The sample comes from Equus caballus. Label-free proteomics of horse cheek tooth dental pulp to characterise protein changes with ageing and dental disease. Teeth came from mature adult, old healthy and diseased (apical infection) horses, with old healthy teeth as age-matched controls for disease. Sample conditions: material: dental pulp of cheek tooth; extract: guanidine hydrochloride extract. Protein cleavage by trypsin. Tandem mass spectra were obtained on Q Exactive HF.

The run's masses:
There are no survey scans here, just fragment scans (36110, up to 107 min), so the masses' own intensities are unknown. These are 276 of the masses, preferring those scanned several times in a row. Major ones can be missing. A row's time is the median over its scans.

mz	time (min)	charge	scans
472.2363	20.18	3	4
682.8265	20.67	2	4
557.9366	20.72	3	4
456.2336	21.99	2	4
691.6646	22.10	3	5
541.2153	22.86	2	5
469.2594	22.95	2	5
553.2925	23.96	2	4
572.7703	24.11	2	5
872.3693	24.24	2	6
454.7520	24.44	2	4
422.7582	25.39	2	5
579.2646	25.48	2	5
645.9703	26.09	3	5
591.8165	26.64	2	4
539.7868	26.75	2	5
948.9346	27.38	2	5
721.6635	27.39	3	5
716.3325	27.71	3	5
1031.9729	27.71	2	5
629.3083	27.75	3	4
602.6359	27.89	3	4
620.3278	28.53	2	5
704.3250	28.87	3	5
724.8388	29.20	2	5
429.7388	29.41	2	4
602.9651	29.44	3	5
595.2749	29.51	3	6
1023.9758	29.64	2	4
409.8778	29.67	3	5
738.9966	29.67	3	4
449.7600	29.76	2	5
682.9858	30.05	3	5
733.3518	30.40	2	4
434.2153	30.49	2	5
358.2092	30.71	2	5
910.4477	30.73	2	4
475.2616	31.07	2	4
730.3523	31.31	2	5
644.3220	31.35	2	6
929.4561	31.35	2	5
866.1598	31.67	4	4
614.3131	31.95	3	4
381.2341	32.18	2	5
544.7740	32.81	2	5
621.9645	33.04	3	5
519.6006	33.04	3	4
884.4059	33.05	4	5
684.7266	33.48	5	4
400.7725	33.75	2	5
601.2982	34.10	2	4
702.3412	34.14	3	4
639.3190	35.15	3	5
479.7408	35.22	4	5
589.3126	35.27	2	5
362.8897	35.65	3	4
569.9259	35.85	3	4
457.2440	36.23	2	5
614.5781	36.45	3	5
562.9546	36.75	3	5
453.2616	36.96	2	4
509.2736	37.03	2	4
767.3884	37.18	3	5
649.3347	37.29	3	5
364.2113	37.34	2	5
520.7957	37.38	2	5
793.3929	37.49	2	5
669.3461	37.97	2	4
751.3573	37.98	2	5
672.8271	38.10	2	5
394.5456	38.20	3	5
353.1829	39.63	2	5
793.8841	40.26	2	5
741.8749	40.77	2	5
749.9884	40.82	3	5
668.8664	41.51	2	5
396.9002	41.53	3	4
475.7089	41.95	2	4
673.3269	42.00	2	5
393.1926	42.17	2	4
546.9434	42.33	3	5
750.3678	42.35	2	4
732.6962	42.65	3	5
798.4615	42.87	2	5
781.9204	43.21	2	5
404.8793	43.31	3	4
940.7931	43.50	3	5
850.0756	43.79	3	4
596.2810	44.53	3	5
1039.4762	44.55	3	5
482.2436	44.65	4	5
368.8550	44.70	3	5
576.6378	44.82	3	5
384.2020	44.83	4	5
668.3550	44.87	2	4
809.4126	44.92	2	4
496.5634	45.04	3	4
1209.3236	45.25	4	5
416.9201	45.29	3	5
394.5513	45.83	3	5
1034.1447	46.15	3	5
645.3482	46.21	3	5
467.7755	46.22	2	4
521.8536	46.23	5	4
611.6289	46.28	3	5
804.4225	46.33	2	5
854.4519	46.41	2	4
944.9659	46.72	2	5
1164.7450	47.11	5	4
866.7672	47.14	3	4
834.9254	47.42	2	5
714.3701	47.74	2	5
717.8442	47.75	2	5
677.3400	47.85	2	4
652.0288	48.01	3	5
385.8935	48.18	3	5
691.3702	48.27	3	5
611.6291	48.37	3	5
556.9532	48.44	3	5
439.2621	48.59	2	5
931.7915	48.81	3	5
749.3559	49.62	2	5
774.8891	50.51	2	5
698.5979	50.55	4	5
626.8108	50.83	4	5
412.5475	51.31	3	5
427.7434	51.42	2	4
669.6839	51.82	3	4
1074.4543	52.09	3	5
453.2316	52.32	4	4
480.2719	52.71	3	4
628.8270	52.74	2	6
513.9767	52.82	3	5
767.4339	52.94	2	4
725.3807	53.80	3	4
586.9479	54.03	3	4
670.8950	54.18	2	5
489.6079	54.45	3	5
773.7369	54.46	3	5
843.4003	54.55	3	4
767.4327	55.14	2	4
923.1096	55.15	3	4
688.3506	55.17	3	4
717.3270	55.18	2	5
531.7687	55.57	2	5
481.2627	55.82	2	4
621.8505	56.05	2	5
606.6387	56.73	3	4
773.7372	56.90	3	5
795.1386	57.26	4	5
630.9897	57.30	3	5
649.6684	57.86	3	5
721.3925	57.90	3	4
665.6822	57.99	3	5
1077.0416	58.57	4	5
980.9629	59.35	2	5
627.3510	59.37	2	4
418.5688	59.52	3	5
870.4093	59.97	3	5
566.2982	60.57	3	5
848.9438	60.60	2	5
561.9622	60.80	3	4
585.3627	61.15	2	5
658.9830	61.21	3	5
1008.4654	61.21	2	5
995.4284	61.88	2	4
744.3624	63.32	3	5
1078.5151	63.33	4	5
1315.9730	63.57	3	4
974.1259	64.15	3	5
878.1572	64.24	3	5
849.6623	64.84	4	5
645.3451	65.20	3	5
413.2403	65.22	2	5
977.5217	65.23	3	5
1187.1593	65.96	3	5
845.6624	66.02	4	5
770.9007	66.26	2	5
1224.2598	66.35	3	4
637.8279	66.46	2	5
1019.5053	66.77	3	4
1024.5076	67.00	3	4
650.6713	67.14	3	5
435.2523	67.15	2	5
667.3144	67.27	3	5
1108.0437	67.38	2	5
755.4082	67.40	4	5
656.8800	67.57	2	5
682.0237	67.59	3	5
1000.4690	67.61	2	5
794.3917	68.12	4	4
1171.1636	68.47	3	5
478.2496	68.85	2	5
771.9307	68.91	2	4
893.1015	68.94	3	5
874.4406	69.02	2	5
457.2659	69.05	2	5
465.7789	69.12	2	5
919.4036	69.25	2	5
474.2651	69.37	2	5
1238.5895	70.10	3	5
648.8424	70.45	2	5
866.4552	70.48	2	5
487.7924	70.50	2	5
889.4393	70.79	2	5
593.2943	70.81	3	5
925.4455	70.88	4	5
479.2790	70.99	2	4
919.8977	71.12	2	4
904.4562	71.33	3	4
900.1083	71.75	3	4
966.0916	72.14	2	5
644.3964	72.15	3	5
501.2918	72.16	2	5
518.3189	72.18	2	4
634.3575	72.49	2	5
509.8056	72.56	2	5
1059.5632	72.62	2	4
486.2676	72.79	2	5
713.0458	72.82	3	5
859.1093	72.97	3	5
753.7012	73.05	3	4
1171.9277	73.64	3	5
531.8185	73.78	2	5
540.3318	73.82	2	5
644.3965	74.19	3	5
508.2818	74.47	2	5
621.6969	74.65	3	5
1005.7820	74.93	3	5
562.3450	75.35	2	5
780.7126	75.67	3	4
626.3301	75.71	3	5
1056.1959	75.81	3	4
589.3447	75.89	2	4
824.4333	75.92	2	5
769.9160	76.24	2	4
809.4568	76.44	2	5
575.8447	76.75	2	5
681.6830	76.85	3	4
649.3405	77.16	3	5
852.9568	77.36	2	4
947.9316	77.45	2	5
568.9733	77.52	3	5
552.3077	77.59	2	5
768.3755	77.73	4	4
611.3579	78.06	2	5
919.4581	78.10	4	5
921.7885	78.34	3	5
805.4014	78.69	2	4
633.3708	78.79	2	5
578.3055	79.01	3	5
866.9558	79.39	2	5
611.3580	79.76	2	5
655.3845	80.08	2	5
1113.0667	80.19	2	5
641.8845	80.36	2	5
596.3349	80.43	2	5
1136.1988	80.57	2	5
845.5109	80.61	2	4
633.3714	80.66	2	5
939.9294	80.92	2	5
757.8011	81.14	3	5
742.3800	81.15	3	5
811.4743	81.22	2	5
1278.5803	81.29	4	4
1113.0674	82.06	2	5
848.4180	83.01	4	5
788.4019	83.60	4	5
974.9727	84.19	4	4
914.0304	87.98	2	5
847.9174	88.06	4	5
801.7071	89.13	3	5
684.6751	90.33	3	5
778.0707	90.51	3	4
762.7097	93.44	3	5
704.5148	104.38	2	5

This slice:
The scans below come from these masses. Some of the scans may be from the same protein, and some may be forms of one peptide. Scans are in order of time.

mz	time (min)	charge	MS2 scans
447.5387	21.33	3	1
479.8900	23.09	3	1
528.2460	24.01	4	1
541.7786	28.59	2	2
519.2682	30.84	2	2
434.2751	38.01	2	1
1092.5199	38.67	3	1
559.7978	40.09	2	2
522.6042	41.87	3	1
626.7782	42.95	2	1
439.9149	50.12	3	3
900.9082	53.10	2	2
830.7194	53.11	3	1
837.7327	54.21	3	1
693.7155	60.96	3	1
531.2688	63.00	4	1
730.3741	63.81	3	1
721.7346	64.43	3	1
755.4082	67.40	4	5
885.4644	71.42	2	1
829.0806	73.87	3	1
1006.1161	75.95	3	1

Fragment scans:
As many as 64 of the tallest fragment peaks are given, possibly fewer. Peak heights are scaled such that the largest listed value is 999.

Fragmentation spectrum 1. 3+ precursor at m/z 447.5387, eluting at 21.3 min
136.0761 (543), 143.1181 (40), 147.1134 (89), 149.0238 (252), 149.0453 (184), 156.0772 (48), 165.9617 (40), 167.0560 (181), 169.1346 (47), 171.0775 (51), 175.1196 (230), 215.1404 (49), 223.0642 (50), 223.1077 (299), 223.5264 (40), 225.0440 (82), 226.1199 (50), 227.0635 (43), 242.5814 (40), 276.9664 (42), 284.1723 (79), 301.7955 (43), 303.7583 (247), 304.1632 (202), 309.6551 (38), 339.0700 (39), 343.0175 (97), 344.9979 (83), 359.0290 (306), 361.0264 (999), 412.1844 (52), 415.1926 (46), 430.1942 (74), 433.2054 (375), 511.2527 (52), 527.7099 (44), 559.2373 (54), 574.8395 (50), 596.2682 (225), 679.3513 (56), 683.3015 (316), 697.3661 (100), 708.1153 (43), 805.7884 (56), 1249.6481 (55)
Peptide: GDKEEVSYEER [99%]
Interpreted peaks: 136.0761 -> imm Y, 433.2054 -> y3, 683.3015 -> y5, 175.1196 -> y1, 596.2682 -> y4, 304.1632 -> y2, 430.1942 -> b4, 559.2373 -> b5, 412.1844 -> b4-H2O, 415.1926 -> y3-H2O

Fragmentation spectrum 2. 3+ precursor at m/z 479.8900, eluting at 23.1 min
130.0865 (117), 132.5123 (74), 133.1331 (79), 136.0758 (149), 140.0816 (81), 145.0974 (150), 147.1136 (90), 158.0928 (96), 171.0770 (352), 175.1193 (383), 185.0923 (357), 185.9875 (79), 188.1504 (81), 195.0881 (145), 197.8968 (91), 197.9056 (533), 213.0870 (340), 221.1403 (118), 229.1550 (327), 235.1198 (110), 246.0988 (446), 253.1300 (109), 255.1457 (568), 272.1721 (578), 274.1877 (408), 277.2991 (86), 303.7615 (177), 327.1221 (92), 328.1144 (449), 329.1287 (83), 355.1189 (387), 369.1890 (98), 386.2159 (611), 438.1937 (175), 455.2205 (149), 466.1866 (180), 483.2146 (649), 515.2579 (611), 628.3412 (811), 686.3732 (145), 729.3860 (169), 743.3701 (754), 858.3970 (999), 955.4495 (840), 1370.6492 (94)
Peptide: KGC[+57.0215]HPDDIENPR [99%]
Interpreted peaks: 858.3970 -> y7, 955.4495 -> y8, 628.3412 -> y5, 743.3701 -> y6, 483.2146 -> b4, 386.2159 -> y3, 515.2579 -> y4, 272.1721 -> y2, 255.1457 -> y2-NH3, 328.1144 -> internal PDD, 355.1189 -> internal GC[+57.0215]H, 175.1193 -> y1, 185.0923 -> internal PD-CO, 213.0870 -> internal PD, 466.1866 -> b4-NH3, 455.2205 -> a4, 235.1198 -> internal HP, 369.1890 -> y3-NH3, 158.0928 -> y1-NH3, 329.1287 -> b3-NH3

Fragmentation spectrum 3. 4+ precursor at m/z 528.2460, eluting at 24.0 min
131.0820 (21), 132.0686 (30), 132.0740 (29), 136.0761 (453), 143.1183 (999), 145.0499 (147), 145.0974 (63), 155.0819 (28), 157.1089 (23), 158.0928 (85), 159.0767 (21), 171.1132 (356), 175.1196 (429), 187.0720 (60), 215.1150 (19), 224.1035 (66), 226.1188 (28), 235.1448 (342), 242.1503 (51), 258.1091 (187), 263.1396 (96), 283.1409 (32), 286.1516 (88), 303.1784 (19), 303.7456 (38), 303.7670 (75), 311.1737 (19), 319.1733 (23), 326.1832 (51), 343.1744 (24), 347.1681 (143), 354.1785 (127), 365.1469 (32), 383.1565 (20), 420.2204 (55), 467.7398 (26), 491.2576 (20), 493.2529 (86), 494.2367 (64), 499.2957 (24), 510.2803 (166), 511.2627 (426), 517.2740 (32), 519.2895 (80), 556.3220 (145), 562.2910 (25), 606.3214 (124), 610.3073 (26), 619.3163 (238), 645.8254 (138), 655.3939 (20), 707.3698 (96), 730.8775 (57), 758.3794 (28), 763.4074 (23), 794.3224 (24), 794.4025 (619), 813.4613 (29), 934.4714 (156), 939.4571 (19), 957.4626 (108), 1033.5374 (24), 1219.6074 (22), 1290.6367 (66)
Peptide: unidentified

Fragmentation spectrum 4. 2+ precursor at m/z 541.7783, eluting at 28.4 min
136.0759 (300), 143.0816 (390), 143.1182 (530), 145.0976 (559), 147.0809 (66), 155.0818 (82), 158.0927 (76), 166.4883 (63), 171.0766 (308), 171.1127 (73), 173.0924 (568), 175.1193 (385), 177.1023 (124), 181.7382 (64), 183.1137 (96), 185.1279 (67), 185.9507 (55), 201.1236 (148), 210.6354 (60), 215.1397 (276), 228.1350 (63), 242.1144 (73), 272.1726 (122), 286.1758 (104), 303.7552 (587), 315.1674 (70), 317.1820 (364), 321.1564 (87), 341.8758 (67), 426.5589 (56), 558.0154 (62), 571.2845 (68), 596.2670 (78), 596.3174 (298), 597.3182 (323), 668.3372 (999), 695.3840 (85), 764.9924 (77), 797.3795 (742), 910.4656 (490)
Peptide: TALEGTATYR [90%]
Interpreted peaks: 668.3372 -> y6, 797.3795 -> y7, 173.0924 -> b2, 145.0976 -> a2, 910.4656 -> y8, 175.1193 -> y1, 136.0759 -> imm Y, 286.1758 -> b3, 321.1564 -> y2-NH3, 155.0818 -> b2-H2O, 158.0927 -> y1-NH3, 185.1279 -> internal AL

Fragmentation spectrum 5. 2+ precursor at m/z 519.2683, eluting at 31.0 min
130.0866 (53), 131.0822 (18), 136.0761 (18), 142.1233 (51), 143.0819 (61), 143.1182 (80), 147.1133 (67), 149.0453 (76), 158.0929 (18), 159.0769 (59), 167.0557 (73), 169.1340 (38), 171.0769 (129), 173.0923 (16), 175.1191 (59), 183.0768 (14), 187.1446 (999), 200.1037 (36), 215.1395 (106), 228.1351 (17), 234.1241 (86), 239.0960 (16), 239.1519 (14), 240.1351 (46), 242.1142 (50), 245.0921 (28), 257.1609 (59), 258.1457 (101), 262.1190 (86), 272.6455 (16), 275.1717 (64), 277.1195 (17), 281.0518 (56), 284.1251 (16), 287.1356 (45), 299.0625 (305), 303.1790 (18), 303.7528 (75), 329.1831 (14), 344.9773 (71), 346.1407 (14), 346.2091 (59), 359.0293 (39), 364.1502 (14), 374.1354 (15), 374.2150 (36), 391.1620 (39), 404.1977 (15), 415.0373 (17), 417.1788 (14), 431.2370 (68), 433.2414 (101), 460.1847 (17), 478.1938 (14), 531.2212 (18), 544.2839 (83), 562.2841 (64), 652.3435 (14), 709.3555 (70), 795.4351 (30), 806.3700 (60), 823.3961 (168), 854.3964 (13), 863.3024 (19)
Peptide: TLNFESAQK [99%]
Interpreted peaks: 187.1446 -> a2, 823.3961 -> y7, 215.1395 -> b2, 258.1457 -> y2-NH3, 433.2414 -> y4, 262.1190 -> internal NF, 234.1241 -> internal NF-CO, 709.3555 -> y6, 147.1133 -> y1, 562.2841 -> y5, 275.1717 -> y2, 806.3700 -> y7-NH3, 257.1609 -> y2-H2O, 159.0769 -> internal SA, 346.2091 -> y3, 130.0866 -> y1-NH3, 287.1356 -> internal SAQ, 391.1620 -> internal NFE, 200.1037 -> internal AQ, 131.0822 -> internal SA-CO, 228.1351 -> internal LN, 277.1195 -> internal FE, 346.1407 -> internal FES-H2O, 329.1831 -> b3, 478.1938 -> internal NFES, 364.1502 -> internal FES

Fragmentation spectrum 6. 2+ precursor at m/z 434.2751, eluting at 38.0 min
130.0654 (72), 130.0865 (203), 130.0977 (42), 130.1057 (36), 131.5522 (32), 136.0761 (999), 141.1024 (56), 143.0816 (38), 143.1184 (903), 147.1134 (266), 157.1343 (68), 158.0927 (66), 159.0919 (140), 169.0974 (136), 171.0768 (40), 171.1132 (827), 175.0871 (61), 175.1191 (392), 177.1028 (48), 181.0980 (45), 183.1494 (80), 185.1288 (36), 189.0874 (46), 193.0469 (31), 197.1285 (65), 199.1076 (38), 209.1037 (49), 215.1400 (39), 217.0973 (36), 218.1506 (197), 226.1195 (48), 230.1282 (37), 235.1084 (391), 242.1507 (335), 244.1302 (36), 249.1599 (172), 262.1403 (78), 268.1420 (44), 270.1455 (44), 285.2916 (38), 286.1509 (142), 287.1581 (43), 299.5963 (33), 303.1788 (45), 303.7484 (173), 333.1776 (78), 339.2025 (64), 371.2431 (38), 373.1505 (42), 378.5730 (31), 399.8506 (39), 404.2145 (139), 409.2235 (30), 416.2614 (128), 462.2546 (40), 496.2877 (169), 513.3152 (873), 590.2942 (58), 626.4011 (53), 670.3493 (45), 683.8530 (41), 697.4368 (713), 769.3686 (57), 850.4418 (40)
Peptide: AVALPLQR [99%]
Interpreted peaks: 143.1184 -> a2, 513.3152 -> y4, 171.1132 -> b2, 697.4368 -> y6, 175.1191 -> y1, 242.1507 -> b3, 496.2877 -> y4-NH3, 286.1509 -> y2-NH3, 416.2614 -> y3, 157.1343 -> internal AL-CO, 158.0927 -> y1-NH3, 339.2025 -> internal PLQ, 626.4011 -> y5, 303.1788 -> y2, 185.1288 -> internal AL

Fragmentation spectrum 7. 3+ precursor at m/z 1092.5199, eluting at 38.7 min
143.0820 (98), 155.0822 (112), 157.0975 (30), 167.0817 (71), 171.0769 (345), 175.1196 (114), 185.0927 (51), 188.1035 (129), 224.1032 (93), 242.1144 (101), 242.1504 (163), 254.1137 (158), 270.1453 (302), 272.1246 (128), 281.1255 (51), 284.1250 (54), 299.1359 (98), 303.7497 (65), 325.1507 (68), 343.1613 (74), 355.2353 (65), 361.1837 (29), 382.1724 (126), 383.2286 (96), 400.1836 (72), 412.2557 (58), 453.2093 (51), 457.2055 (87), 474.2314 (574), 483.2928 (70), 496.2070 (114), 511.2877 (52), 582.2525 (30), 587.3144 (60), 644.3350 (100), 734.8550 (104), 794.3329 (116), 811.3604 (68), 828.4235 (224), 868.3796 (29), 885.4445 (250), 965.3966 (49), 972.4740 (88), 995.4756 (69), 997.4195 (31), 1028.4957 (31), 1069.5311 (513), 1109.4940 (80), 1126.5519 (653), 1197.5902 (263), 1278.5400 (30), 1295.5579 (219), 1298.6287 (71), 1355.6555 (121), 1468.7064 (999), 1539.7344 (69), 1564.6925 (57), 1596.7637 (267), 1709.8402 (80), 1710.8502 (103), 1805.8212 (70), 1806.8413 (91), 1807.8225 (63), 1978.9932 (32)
Peptide: none found

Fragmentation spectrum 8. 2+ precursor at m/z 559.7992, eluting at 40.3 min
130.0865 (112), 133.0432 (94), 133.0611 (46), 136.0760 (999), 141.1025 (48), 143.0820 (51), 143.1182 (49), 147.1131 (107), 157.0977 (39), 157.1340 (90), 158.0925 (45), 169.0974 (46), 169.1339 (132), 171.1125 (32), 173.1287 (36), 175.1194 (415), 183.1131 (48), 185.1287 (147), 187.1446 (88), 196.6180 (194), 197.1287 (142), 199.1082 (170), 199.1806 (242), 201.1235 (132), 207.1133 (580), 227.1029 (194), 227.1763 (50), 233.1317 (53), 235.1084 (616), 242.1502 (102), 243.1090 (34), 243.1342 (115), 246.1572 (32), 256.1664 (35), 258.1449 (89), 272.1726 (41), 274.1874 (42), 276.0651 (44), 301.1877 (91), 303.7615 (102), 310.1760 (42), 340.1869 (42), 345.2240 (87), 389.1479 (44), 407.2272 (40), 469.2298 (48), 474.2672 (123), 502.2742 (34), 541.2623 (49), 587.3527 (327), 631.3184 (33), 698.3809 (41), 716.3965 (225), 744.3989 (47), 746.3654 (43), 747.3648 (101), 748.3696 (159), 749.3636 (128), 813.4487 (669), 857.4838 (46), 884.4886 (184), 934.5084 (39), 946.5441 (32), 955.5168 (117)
Peptide: YAAPELEVAR [99%]
Interpreted peaks: 136.0760 -> imm Y, 813.4487 -> y7, 235.1084 -> b2, 207.1133 -> a2, 175.1194 -> y1, 587.3527 -> y5, 716.3965 -> y6, 227.1029 -> internal PE, 884.4886 -> y8, 199.1082 -> internal PE-CO, 474.2672 -> y4, 955.5168 -> y9, 243.1342 -> internal EL, 345.2240 -> y3, 143.0820 -> internal AA, 143.1182 -> internal VA-CO, 469.2298 -> internal PELE, 141.1025 -> internal AP-CO, 169.0974 -> internal AP, 158.0925 -> y1-NH3, 340.1869 -> internal PEL, 698.3809 -> y6-H2O, 407.2272 -> y7 2+, 246.1572 -> y2, 171.1125 -> internal VA

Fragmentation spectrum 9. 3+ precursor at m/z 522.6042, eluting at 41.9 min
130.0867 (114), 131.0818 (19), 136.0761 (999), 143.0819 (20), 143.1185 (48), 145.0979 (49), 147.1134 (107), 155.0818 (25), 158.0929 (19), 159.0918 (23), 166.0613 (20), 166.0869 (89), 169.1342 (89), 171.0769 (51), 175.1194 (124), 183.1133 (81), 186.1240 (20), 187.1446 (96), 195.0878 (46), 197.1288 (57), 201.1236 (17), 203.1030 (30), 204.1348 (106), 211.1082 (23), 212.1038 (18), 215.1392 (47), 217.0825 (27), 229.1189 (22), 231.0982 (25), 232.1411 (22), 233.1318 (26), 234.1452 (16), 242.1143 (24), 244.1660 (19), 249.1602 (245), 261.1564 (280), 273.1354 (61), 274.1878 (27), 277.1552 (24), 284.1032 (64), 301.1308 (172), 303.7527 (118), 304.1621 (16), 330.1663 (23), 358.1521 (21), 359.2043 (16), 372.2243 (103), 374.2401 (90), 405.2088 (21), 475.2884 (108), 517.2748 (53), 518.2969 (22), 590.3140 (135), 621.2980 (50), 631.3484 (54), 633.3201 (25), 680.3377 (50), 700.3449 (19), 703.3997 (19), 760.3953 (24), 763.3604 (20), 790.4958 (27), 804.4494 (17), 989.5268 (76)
Peptide: YLYHGQTLDTLGGK [99%]
Interpreted peaks: 136.0761 -> imm Y, 261.1564 -> y3, 249.1602 -> a2, 301.1308 -> internal YH, 590.3140 -> y6, 130.0867 -> y1-NH3, 475.2884 -> y5, 147.1134 -> y1, 204.1348 -> y2, 187.1446 -> internal TL-CO, 374.2401 -> y4, 989.5268 -> y10, 273.1354 -> internal YH-CO, 197.1288 -> internal TL-H2O, 215.1392 -> internal TL, 195.0878 -> internal HG, 217.0825 -> internal DT, 277.1552 -> b2, 330.1663 -> internal TLD, 229.1189 -> internal LD, 358.1521 -> internal YHG, 186.1240 -> y2-H2O, 131.0818 -> y3 2+, 703.3997 -> y7, 201.1236 -> internal LD-CO, 804.4494 -> y8

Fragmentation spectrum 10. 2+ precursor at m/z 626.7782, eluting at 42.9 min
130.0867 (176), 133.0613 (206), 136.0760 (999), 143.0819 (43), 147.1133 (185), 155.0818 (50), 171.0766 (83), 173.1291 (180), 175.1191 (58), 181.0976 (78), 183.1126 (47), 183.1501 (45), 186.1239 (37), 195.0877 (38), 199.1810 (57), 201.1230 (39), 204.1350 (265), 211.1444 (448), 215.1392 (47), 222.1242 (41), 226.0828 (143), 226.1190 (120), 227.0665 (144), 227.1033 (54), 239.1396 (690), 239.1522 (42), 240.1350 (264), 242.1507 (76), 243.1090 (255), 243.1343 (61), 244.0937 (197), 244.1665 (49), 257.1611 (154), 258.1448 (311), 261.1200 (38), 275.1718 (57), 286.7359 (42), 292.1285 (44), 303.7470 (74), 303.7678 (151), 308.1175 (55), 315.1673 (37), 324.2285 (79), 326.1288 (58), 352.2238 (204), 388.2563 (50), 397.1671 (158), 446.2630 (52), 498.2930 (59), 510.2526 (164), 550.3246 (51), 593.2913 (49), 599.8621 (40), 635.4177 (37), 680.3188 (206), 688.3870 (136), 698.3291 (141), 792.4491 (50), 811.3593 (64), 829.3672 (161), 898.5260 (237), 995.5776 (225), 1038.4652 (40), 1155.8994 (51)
Peptide: HGMALTSMYQN [99%]
Interpreted peaks: 136.0760 -> imm Y, 243.1090 -> y2-H2O, 680.3188 -> b7-H2O, 133.0613 -> y1, 244.0937 -> y2-NH3, 510.2526 -> b5, 829.3672 -> b8, 397.1671 -> b4, 698.3291 -> b7, 811.3593 -> b8-H2O, 326.1288 -> b3, 308.1175 -> b3-H2O, 593.2913 -> b6-H2O, 261.1200 -> y2, 195.0877 -> b2

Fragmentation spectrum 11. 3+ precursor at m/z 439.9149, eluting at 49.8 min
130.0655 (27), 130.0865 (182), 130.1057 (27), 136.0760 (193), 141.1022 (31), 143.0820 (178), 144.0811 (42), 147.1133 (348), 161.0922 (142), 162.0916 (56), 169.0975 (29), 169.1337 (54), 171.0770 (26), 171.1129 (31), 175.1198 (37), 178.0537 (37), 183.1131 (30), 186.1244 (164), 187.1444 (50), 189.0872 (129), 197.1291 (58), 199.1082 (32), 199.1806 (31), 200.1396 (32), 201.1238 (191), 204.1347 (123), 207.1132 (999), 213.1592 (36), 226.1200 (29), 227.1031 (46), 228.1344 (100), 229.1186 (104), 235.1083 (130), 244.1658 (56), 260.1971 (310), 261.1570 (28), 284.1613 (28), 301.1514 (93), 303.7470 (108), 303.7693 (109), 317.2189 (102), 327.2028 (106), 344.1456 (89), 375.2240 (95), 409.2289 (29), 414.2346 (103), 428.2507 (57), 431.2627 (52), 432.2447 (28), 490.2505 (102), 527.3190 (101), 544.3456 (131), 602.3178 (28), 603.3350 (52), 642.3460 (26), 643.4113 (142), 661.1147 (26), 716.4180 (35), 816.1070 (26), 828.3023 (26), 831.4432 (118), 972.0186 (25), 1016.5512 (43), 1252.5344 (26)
Peptide: STIGKDLIDDLK [99%]
Interpreted peaks: 147.1133 -> y1, 260.1971 -> y2, 130.0865 -> y1-NH3, 161.0922 -> a2, 189.0872 -> b2, 831.4432 -> y7, 414.2346 -> internal IGKD, 490.2505 -> y4, 375.2240 -> y3, 301.1514 -> internal GKD, 344.1456 -> internal IDD, 603.3350 -> y5, 716.4180 -> y6, 284.1613 -> b3-H2O, 602.3178 -> b6, 171.0770 -> b2-H2O

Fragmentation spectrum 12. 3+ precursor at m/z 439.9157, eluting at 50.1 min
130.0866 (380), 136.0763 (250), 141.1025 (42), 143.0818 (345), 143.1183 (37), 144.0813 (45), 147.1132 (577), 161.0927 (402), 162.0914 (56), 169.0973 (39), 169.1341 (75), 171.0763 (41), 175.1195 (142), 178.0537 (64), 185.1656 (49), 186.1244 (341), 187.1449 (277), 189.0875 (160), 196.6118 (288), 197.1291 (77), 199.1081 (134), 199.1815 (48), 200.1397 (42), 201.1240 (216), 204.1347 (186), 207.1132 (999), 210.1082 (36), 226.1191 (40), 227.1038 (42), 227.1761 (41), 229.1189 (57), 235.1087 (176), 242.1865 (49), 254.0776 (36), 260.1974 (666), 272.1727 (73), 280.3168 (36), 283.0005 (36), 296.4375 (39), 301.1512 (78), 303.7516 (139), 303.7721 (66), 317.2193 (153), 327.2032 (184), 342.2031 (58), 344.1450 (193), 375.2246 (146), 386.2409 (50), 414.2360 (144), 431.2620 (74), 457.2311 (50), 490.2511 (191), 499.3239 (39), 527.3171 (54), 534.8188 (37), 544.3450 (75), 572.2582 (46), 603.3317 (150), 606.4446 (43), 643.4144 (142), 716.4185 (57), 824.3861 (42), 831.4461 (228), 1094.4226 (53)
The same precursor as scan 11 and at about the same time. Recurring here: scan 11's b2, y1, y2, y3, y4, y5, y6 and y7.
Peptide: STIGKDLIDDLK [99%]
Interpreted peaks: 260.1974 -> y2, 147.1132 -> y1, 161.0927 -> a2, 130.0866 -> y1-NH3, 831.4461 -> y7, 344.1450 -> internal IDD, 490.2511 -> y4, 189.0875 -> b2, 603.3317 -> y5, 375.2246 -> y3, 414.2360 -> internal IGKD, 301.1512 -> internal GKD, 342.2031 -> internal DLI, 716.4185 -> y6, 457.2311 -> internal DLID, 242.1865 -> y2-H2O, 171.0763 -> b2-H2O

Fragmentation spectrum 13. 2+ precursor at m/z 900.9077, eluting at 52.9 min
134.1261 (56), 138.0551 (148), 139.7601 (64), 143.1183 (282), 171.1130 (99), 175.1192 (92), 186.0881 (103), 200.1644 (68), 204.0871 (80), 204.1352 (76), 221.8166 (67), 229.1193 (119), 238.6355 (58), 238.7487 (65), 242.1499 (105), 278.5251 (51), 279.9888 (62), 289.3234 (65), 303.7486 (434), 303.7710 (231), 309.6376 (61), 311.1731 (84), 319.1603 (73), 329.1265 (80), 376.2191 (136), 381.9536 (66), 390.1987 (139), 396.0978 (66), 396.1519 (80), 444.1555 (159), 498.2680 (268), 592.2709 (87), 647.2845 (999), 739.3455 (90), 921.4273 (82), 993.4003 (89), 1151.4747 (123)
Peptide: AVANFFSASC[+57.0215]VPC[+57.0215]ADGK [99%]
Interpreted peaks: 647.2845 -> y6, 143.1183 -> a2, 444.1555 -> internal PC[+57.0215]AD, 390.1987 -> y4, 1151.4747 -> y11, 242.1499 -> b3, 171.1130 -> b2, 993.4003 -> y9, 329.1265 -> internal PC[+57.0215]A, 204.1352 -> y2, 319.1603 -> y3

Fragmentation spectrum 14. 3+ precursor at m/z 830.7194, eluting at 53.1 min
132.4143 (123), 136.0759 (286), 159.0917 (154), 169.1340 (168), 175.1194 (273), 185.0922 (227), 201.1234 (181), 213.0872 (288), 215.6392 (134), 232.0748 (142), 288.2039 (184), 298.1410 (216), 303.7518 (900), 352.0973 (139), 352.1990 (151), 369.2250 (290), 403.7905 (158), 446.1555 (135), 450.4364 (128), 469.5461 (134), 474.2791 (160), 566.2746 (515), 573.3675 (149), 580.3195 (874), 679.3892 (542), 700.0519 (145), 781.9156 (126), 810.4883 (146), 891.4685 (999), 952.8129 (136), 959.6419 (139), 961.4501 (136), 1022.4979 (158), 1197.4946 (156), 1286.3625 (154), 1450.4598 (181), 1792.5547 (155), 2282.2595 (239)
Peptide: GTPSEAESFTTLSC[+57.0215]EPDVPNPPR via the M+2 peak [60%]
Interpreted peaks: 891.4685 -> y8, 580.3195 -> y5, 679.3892 -> y6, 369.2250 -> y3, 175.1194 -> y1, 352.1990 -> y3-NH3

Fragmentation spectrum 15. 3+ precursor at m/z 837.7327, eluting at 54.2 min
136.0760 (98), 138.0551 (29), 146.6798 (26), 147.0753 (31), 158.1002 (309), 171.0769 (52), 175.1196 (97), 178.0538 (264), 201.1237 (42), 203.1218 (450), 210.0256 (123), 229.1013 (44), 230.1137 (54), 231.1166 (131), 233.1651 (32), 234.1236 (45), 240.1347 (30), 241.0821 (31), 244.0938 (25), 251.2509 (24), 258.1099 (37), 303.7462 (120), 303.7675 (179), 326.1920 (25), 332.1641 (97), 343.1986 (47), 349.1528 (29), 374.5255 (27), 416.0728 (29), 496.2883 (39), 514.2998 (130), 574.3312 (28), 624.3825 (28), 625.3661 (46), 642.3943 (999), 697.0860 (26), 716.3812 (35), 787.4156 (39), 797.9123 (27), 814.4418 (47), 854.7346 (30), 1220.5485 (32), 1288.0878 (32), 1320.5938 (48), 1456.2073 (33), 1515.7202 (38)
Peptide: MVTSNFLSDGAEEDSLGDPRLEK via the M+1 peak [60%]
Interpreted peaks: 642.3943 -> y5, 203.1218 -> a2, 231.1166 -> b2, 332.1641 -> b3, 814.4418 -> y7, 625.3661 -> y5-NH3, 201.1237 -> internal VT, 496.2883 -> internal PRLE, 1515.7202 -> y14, 258.1099 -> internal GAE, 349.1528 -> internal SNF, 624.3825 -> y5-H2O, 244.0938 -> internal DGA

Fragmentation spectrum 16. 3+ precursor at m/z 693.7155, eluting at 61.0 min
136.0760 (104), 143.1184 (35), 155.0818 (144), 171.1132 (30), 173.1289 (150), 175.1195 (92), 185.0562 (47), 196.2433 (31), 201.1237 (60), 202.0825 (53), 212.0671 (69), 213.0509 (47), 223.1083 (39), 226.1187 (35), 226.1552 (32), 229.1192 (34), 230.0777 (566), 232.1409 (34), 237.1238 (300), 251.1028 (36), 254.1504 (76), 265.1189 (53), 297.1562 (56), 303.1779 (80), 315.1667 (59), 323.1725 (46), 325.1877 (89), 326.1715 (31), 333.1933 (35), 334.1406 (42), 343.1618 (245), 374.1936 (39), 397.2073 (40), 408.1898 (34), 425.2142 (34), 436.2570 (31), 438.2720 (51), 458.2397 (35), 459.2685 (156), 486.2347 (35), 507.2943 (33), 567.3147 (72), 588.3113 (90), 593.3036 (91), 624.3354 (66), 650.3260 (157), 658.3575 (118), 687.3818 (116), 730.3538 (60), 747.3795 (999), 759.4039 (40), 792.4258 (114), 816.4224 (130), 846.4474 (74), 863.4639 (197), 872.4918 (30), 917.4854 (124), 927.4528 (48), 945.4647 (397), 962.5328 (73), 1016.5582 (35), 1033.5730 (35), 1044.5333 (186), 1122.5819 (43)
Peptide: SLPGVAIEGPAAVAVPGPAYSR [90%]
Interpreted peaks: 747.3795 -> y7, 650.3260 -> y6, 173.1289 -> a2, 917.4854 -> y9, 136.0760 -> imm Y, 175.1195 -> y1, 593.3036 -> y5, 325.1877 -> internal PGVA, 254.1504 -> internal PGV, 846.4474 -> y8, 567.3147 -> internal PGVAIE, 730.3538 -> y7-NH3, 201.1237 -> b2, 297.1562 -> y5 2+, 438.2720 -> internal PGVAI, 323.1725 -> internal PGPA, 397.2073 -> internal IEGP, 374.1936 -> y7 2+, 1016.5582 -> y10, 226.1187 -> internal GPA, 486.2347 -> internal PGPAY, 425.2142 -> y3, 408.1898 -> y3-NH3, 507.2943 -> b6-H2O, 436.2570 -> b5-H2O
Further peaks fit a co-eluting peptide: DNLVEEVEGVAGR, charge 2, m/z 693.85; its peaks: 230.0777 -> b2, 232.1409 -> y2, 303.1779 -> y3, 343.1618 -> b3, 459.2685 -> y5, 588.3113 -> y6, 687.3818 -> y7, 816.4224 -> y8, 945.4647 -> y9, 1044.5333 -> y10

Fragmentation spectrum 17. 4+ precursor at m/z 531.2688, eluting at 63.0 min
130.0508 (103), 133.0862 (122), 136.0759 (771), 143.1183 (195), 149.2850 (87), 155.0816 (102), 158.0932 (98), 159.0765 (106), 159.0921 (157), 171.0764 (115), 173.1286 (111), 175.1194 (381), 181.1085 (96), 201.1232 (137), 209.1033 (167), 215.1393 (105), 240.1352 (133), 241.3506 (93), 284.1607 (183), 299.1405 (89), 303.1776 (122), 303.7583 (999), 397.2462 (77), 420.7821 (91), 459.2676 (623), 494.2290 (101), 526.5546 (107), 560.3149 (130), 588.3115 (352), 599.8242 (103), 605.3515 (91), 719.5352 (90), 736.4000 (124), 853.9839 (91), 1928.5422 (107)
Peptide: no reliable match

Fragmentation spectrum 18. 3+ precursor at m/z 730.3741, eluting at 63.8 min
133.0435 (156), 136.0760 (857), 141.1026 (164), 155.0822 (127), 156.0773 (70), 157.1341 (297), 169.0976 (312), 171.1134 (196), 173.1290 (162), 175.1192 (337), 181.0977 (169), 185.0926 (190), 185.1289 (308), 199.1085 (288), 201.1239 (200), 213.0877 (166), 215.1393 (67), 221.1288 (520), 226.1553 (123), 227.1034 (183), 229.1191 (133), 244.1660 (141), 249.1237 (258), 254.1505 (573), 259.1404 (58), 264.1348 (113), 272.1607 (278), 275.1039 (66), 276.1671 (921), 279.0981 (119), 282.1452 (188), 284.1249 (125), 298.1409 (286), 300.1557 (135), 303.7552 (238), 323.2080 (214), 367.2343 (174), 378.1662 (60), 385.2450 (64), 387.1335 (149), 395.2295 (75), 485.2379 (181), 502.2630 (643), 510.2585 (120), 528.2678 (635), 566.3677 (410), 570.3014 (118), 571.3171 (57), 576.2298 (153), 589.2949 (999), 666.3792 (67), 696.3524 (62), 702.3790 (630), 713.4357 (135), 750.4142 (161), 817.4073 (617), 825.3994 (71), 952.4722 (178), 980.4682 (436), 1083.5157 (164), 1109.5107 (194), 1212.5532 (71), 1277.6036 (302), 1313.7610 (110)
Peptide: LASLPTTLDPAEYDISPETR [99%]
Interpreted peaks: 589.2949 -> y5, 276.1671 -> y2, 136.0760 -> imm Y, 502.2630 -> y4, 528.2678 -> internal PTTLD, 702.3790 -> y6, 817.4073 -> y7, 254.1505 -> b3-H2O, 980.4682 -> y8, 175.1192 -> y1, 169.0976 -> internal PA, 185.1289 -> b2, 1277.6036 -> y11, 157.1341 -> a2, 199.1085 -> internal PT, 298.1409 -> internal PAE, 272.1607 -> b3, 201.1239 -> internal SL, 171.1134 -> internal PT-CO, 1109.5107 -> y9, 185.0926 -> internal SP, 282.1452 -> internal PTT-H2O, 227.1034 -> internal PE, 485.2379 -> y4-NH3, 367.2343 -> b4-H2O, 181.0977 -> internal PT-H2O, 213.0877 -> internal DP, 141.1026 -> internal PA-CO, 173.1290 -> internal SL-CO, 576.2298 -> internal PAEYD, 244.1660 -> a3, 300.1557 -> internal PTT, 229.1191 -> internal LD, 284.1249 -> internal DPA, 279.0981 -> internal YD, 215.1393 -> internal TL, 666.3792 -> b7-H2O, 385.2450 -> b4, 259.1404 -> y2-NH3
Further peaks fit a co-eluting peptide: TFEMSDFIVDTR, charge 2, m/z 730.84; its peaks: 249.1237 -> b2, 378.1662 -> b3, 750.4142 -> y6, 952.4722 -> y8, 1083.5157 -> y9, 1212.5532 -> y10

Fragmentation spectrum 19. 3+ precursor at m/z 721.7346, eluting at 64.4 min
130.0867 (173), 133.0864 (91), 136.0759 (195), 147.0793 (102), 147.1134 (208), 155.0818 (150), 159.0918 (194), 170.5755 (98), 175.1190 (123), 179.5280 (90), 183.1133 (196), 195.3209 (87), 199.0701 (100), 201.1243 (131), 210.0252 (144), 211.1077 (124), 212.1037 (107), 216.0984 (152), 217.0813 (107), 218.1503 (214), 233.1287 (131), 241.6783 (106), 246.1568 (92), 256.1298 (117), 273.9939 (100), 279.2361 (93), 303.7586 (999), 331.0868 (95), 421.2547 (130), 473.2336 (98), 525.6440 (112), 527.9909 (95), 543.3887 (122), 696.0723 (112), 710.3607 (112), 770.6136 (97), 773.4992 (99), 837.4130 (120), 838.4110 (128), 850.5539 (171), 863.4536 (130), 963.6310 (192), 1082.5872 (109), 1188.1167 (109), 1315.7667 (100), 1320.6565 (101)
Peptide: ISQAEEGDQQLLGHLLLVAK via the M+1 peak [90%]
Interpreted peaks: 218.1503 -> y2, 147.1134 -> y1, 183.1133 -> b2-H2O, 963.6310 -> y9, 130.0867 -> y1-NH3, 850.5539 -> y8, 201.1243 -> b2, 421.2547 -> internal LLGH, 543.3887 -> y5

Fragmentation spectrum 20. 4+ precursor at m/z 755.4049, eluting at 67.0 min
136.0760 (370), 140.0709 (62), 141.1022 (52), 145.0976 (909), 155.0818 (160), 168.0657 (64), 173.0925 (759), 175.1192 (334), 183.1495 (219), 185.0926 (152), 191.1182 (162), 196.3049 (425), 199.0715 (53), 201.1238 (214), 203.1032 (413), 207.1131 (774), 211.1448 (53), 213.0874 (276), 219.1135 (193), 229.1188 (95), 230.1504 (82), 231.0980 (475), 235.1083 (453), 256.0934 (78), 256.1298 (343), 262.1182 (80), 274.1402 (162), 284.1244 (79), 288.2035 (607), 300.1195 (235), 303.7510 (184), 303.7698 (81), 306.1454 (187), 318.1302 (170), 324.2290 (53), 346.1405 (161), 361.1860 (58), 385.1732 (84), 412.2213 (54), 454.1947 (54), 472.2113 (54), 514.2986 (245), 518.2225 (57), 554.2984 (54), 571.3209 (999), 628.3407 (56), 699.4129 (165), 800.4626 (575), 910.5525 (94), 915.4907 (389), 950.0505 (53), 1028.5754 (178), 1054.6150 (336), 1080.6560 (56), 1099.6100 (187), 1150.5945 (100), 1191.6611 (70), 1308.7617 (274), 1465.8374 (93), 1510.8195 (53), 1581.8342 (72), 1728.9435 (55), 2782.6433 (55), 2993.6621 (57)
Peptide: TATESFASDPILYRPVAVALDTKGPEIR via the M+1 peak [85%]
Interpreted peaks: 571.3209 -> y5, 145.0976 -> a2, 207.1131 -> internal SF-CO, 173.0925 -> b2, 288.2035 -> y2, 800.4626 -> y7, 231.0980 -> internal TE, 235.1083 -> internal SF, 203.1032 -> internal TE-CO, 915.4907 -> y8, 136.0760 -> imm Y, 256.1298 -> b3-H2O, 1054.6150 -> y19 2+, 175.1192 -> y1, 213.0874 -> internal DP, 514.2986 -> y4, 300.1195 -> internal SDP, 183.1495 -> internal PI-CO, 201.1238 -> internal LD-CO, 219.1135 -> internal FA, 1099.6100 -> y10, 306.1454 -> internal SFA, 1028.5754 -> y9, 318.1302 -> internal TES, 699.4129 -> y6, 274.1402 -> b3, 191.1182 -> internal FA-CO, 155.0818 -> b2-H2O, 185.0926 -> internal DP-CO, 229.1188 -> internal LD, 1465.8374 -> y14, 385.1732 -> b4-H2O, 230.1504 -> internal TK, 284.1244 -> internal GPE, 554.2984 -> y5-NH3, 412.2213 -> internal KGPE, 211.1448 -> internal PI, 324.2290 -> internal PIL

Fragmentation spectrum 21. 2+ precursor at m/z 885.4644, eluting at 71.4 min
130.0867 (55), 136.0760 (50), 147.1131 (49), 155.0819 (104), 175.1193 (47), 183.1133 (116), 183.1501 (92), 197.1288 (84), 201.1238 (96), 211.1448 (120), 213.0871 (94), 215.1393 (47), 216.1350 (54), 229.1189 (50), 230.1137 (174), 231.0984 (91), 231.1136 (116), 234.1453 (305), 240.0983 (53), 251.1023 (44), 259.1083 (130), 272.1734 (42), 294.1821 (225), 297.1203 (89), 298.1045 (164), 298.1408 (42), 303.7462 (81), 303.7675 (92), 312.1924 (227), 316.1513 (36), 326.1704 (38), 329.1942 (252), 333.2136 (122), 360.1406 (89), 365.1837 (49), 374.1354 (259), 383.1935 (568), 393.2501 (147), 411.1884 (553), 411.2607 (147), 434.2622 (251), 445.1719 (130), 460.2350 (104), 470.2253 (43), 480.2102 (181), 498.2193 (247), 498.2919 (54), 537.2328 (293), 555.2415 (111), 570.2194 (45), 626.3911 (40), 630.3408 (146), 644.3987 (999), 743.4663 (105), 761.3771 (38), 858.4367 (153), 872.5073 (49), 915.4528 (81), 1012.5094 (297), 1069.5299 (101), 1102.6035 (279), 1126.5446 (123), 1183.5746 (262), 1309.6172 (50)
Peptide: [-17.0265]-QADLSGITEEVPLTVSK [99%]
Interpreted peaks: 644.3987 -> y6, 383.1935 -> a4, 411.1884 -> b4, 234.1453 -> y2, 537.2328 -> b6-H2O, 1102.6035 -> y10, 434.2622 -> y4, 498.2193 -> b5, 312.1924 -> internal PLT, 294.1821 -> internal PLT-H2O, 480.2102 -> b5-H2O, 298.1045 -> b3, 411.2607 -> internal VPLT, 333.2136 -> y3, 211.1448 -> internal PL, 183.1133 -> internal LS-H2O, 555.2415 -> b6, 743.4663 -> y7, 155.0819 -> a2, 201.1238 -> internal LS, 213.0871 -> internal TE-H2O, 183.1501 -> internal PL-CO, 231.0984 -> internal TE, 360.1406 -> internal TEE, 197.1288 -> internal VP, 130.0867 -> y1-NH3, 216.1350 -> y2-H2O, 498.2919 -> internal PLTVS, 229.1189 -> internal DL, 147.1131 -> y1, 872.5073 -> y8, 215.1393 -> internal IT, 470.2253 -> a5, 298.1408 -> internal DLS-H2O, 626.3911 -> y6-H2O, 326.1704 -> internal EVP, 316.1513 -> internal DLS

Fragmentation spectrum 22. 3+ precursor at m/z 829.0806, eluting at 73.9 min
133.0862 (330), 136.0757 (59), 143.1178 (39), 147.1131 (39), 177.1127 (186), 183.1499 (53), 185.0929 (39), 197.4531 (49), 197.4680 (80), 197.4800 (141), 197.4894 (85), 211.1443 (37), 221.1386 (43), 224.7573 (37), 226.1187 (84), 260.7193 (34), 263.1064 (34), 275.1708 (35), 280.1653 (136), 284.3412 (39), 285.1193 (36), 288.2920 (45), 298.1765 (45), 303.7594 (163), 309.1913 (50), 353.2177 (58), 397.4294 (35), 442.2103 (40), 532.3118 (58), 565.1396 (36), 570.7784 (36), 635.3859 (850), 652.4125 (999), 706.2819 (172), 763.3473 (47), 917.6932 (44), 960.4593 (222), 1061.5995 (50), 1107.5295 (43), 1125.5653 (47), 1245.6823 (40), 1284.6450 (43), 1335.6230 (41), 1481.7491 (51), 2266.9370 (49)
Peptide: GIGMGM[+15.9949]TVPISFAVFPSEDGSLQK via the M+1 peak [50%] or GIGM[+15.9949]GMTVPISFAVFPSEDGSLQK via the M+1 peak [40%]
Same sequence; the site is what is uncertain.
Interpreted peaks for the first candidate: 960.4593 -> y9, 532.3118 -> y5, 763.3473 -> b8, 1107.5295 -> y10, 143.1178 -> a2, 147.1131 -> y1, 275.1708 -> y2

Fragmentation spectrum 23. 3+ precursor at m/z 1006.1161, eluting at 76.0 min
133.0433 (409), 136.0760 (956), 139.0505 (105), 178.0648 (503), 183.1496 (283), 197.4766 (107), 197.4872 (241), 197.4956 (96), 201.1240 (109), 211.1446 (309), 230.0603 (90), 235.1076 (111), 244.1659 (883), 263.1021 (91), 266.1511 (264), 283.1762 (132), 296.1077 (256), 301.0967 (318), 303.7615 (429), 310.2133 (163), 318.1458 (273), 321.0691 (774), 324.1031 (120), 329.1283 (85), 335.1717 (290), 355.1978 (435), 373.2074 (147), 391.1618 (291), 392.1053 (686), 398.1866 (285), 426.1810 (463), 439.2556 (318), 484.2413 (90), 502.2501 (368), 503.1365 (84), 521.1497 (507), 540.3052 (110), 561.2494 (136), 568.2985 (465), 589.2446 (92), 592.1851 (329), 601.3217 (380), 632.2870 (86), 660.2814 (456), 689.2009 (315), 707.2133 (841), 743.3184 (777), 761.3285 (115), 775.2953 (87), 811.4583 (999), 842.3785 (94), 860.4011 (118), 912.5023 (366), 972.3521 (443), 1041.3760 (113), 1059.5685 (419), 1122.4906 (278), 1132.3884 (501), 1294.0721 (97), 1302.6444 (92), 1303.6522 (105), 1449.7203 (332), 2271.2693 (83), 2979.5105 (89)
Peptide: unidentified
A peptide near this m/z would explain some peaks: C[+57.0215]C[+57.0215]AEADPPAC[+57.0215]YATVFDQFTPLVEEPK, charge 3, m/z 1005.78; its peaks: 244.1659 -> y2, 321.0691 -> b2, 373.2074 -> y3, 392.1053 -> b3, 502.2501 -> y4, 521.1497 -> b4, 592.1851 -> b5, 601.3217 -> y5, 707.2133 -> b6, 811.4583 -> y7, 912.5023 -> y8, 972.3521 -> b9, 1059.5685 -> y9, 1132.3884 -> b10, 1449.7203 -> y12

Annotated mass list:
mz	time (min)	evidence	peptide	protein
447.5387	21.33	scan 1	GDKEEVSYEER	HEBP1
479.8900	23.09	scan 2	KGC[+57.0215]HPDDIENPR	ITGB1
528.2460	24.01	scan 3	no label	-
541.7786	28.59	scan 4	TALEGTATYR	HEBP1
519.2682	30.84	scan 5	TLNFESAQK	VCAN
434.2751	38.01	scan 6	AVALPLQR	ITGA6
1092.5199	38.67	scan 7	no label	-
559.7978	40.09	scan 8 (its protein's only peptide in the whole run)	YAAPELEVAR	SERINC5 (rests on one peptide)
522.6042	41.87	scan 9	YLYHGQTLDTLGGK	TGFBI
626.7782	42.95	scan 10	HGMALTSMYQN	TGFBI
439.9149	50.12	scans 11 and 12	STIGKDLIDDLK	ANXA4
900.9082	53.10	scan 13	AVANFFSASC[+57.0215]VPC[+57.0215]ADGK	LTF
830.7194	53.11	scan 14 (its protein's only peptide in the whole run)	GTPSEAESFTTLSC[+57.0215]EPDVPNPPR via the M+2 peak (uncertain)	FNDC3A, if the peptide is right (rests on one peptide)
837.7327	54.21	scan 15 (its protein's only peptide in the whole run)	MVTSNFLSDGAEEDSLGDPRLEK via the M+1 peak (uncertain)	LRPAP1, if the peptide is right (rests on one peptide)
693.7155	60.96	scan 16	SLPGVAIEGPAAVAVPGPAYSR	HSPB1
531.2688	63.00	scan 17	no label	-
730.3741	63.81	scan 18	LASLPTTLDPAEYDISPETR	NDUFB4
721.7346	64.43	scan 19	ISQAEEGDQQLLGHLLLVAK via the M+1 peak	HINT2
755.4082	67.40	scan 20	TATESFASDPILYRPVAVALDTKGPEIR via the M+1 peak	PKM
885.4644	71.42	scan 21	[-17.0265]-QADLSGITEEVPLTVSK	Alpha-1-antiproteinase 2 (P38029)
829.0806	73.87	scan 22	GIGMGM[+15.9949]TVPISFAVFPSEDGSLQK via the M+1 peak (site uncertain)	HEBP1
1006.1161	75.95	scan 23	no label	-

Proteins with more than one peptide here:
- Scans 1, 4 and 22: 3 peptides of Heme-binding protein 1 (HEBP1, A0A9L0RVR8). These scans cover residues 72-82, 121-144 and 201-210 of its 237 residues.
- Scans 9 and 10: 2 peptides of Transforming growth factor-beta-induced protein ig-h3 (TGFBI, F6UMQ4). These scans cover residues 187-197 and 448-461 of its 734 residues.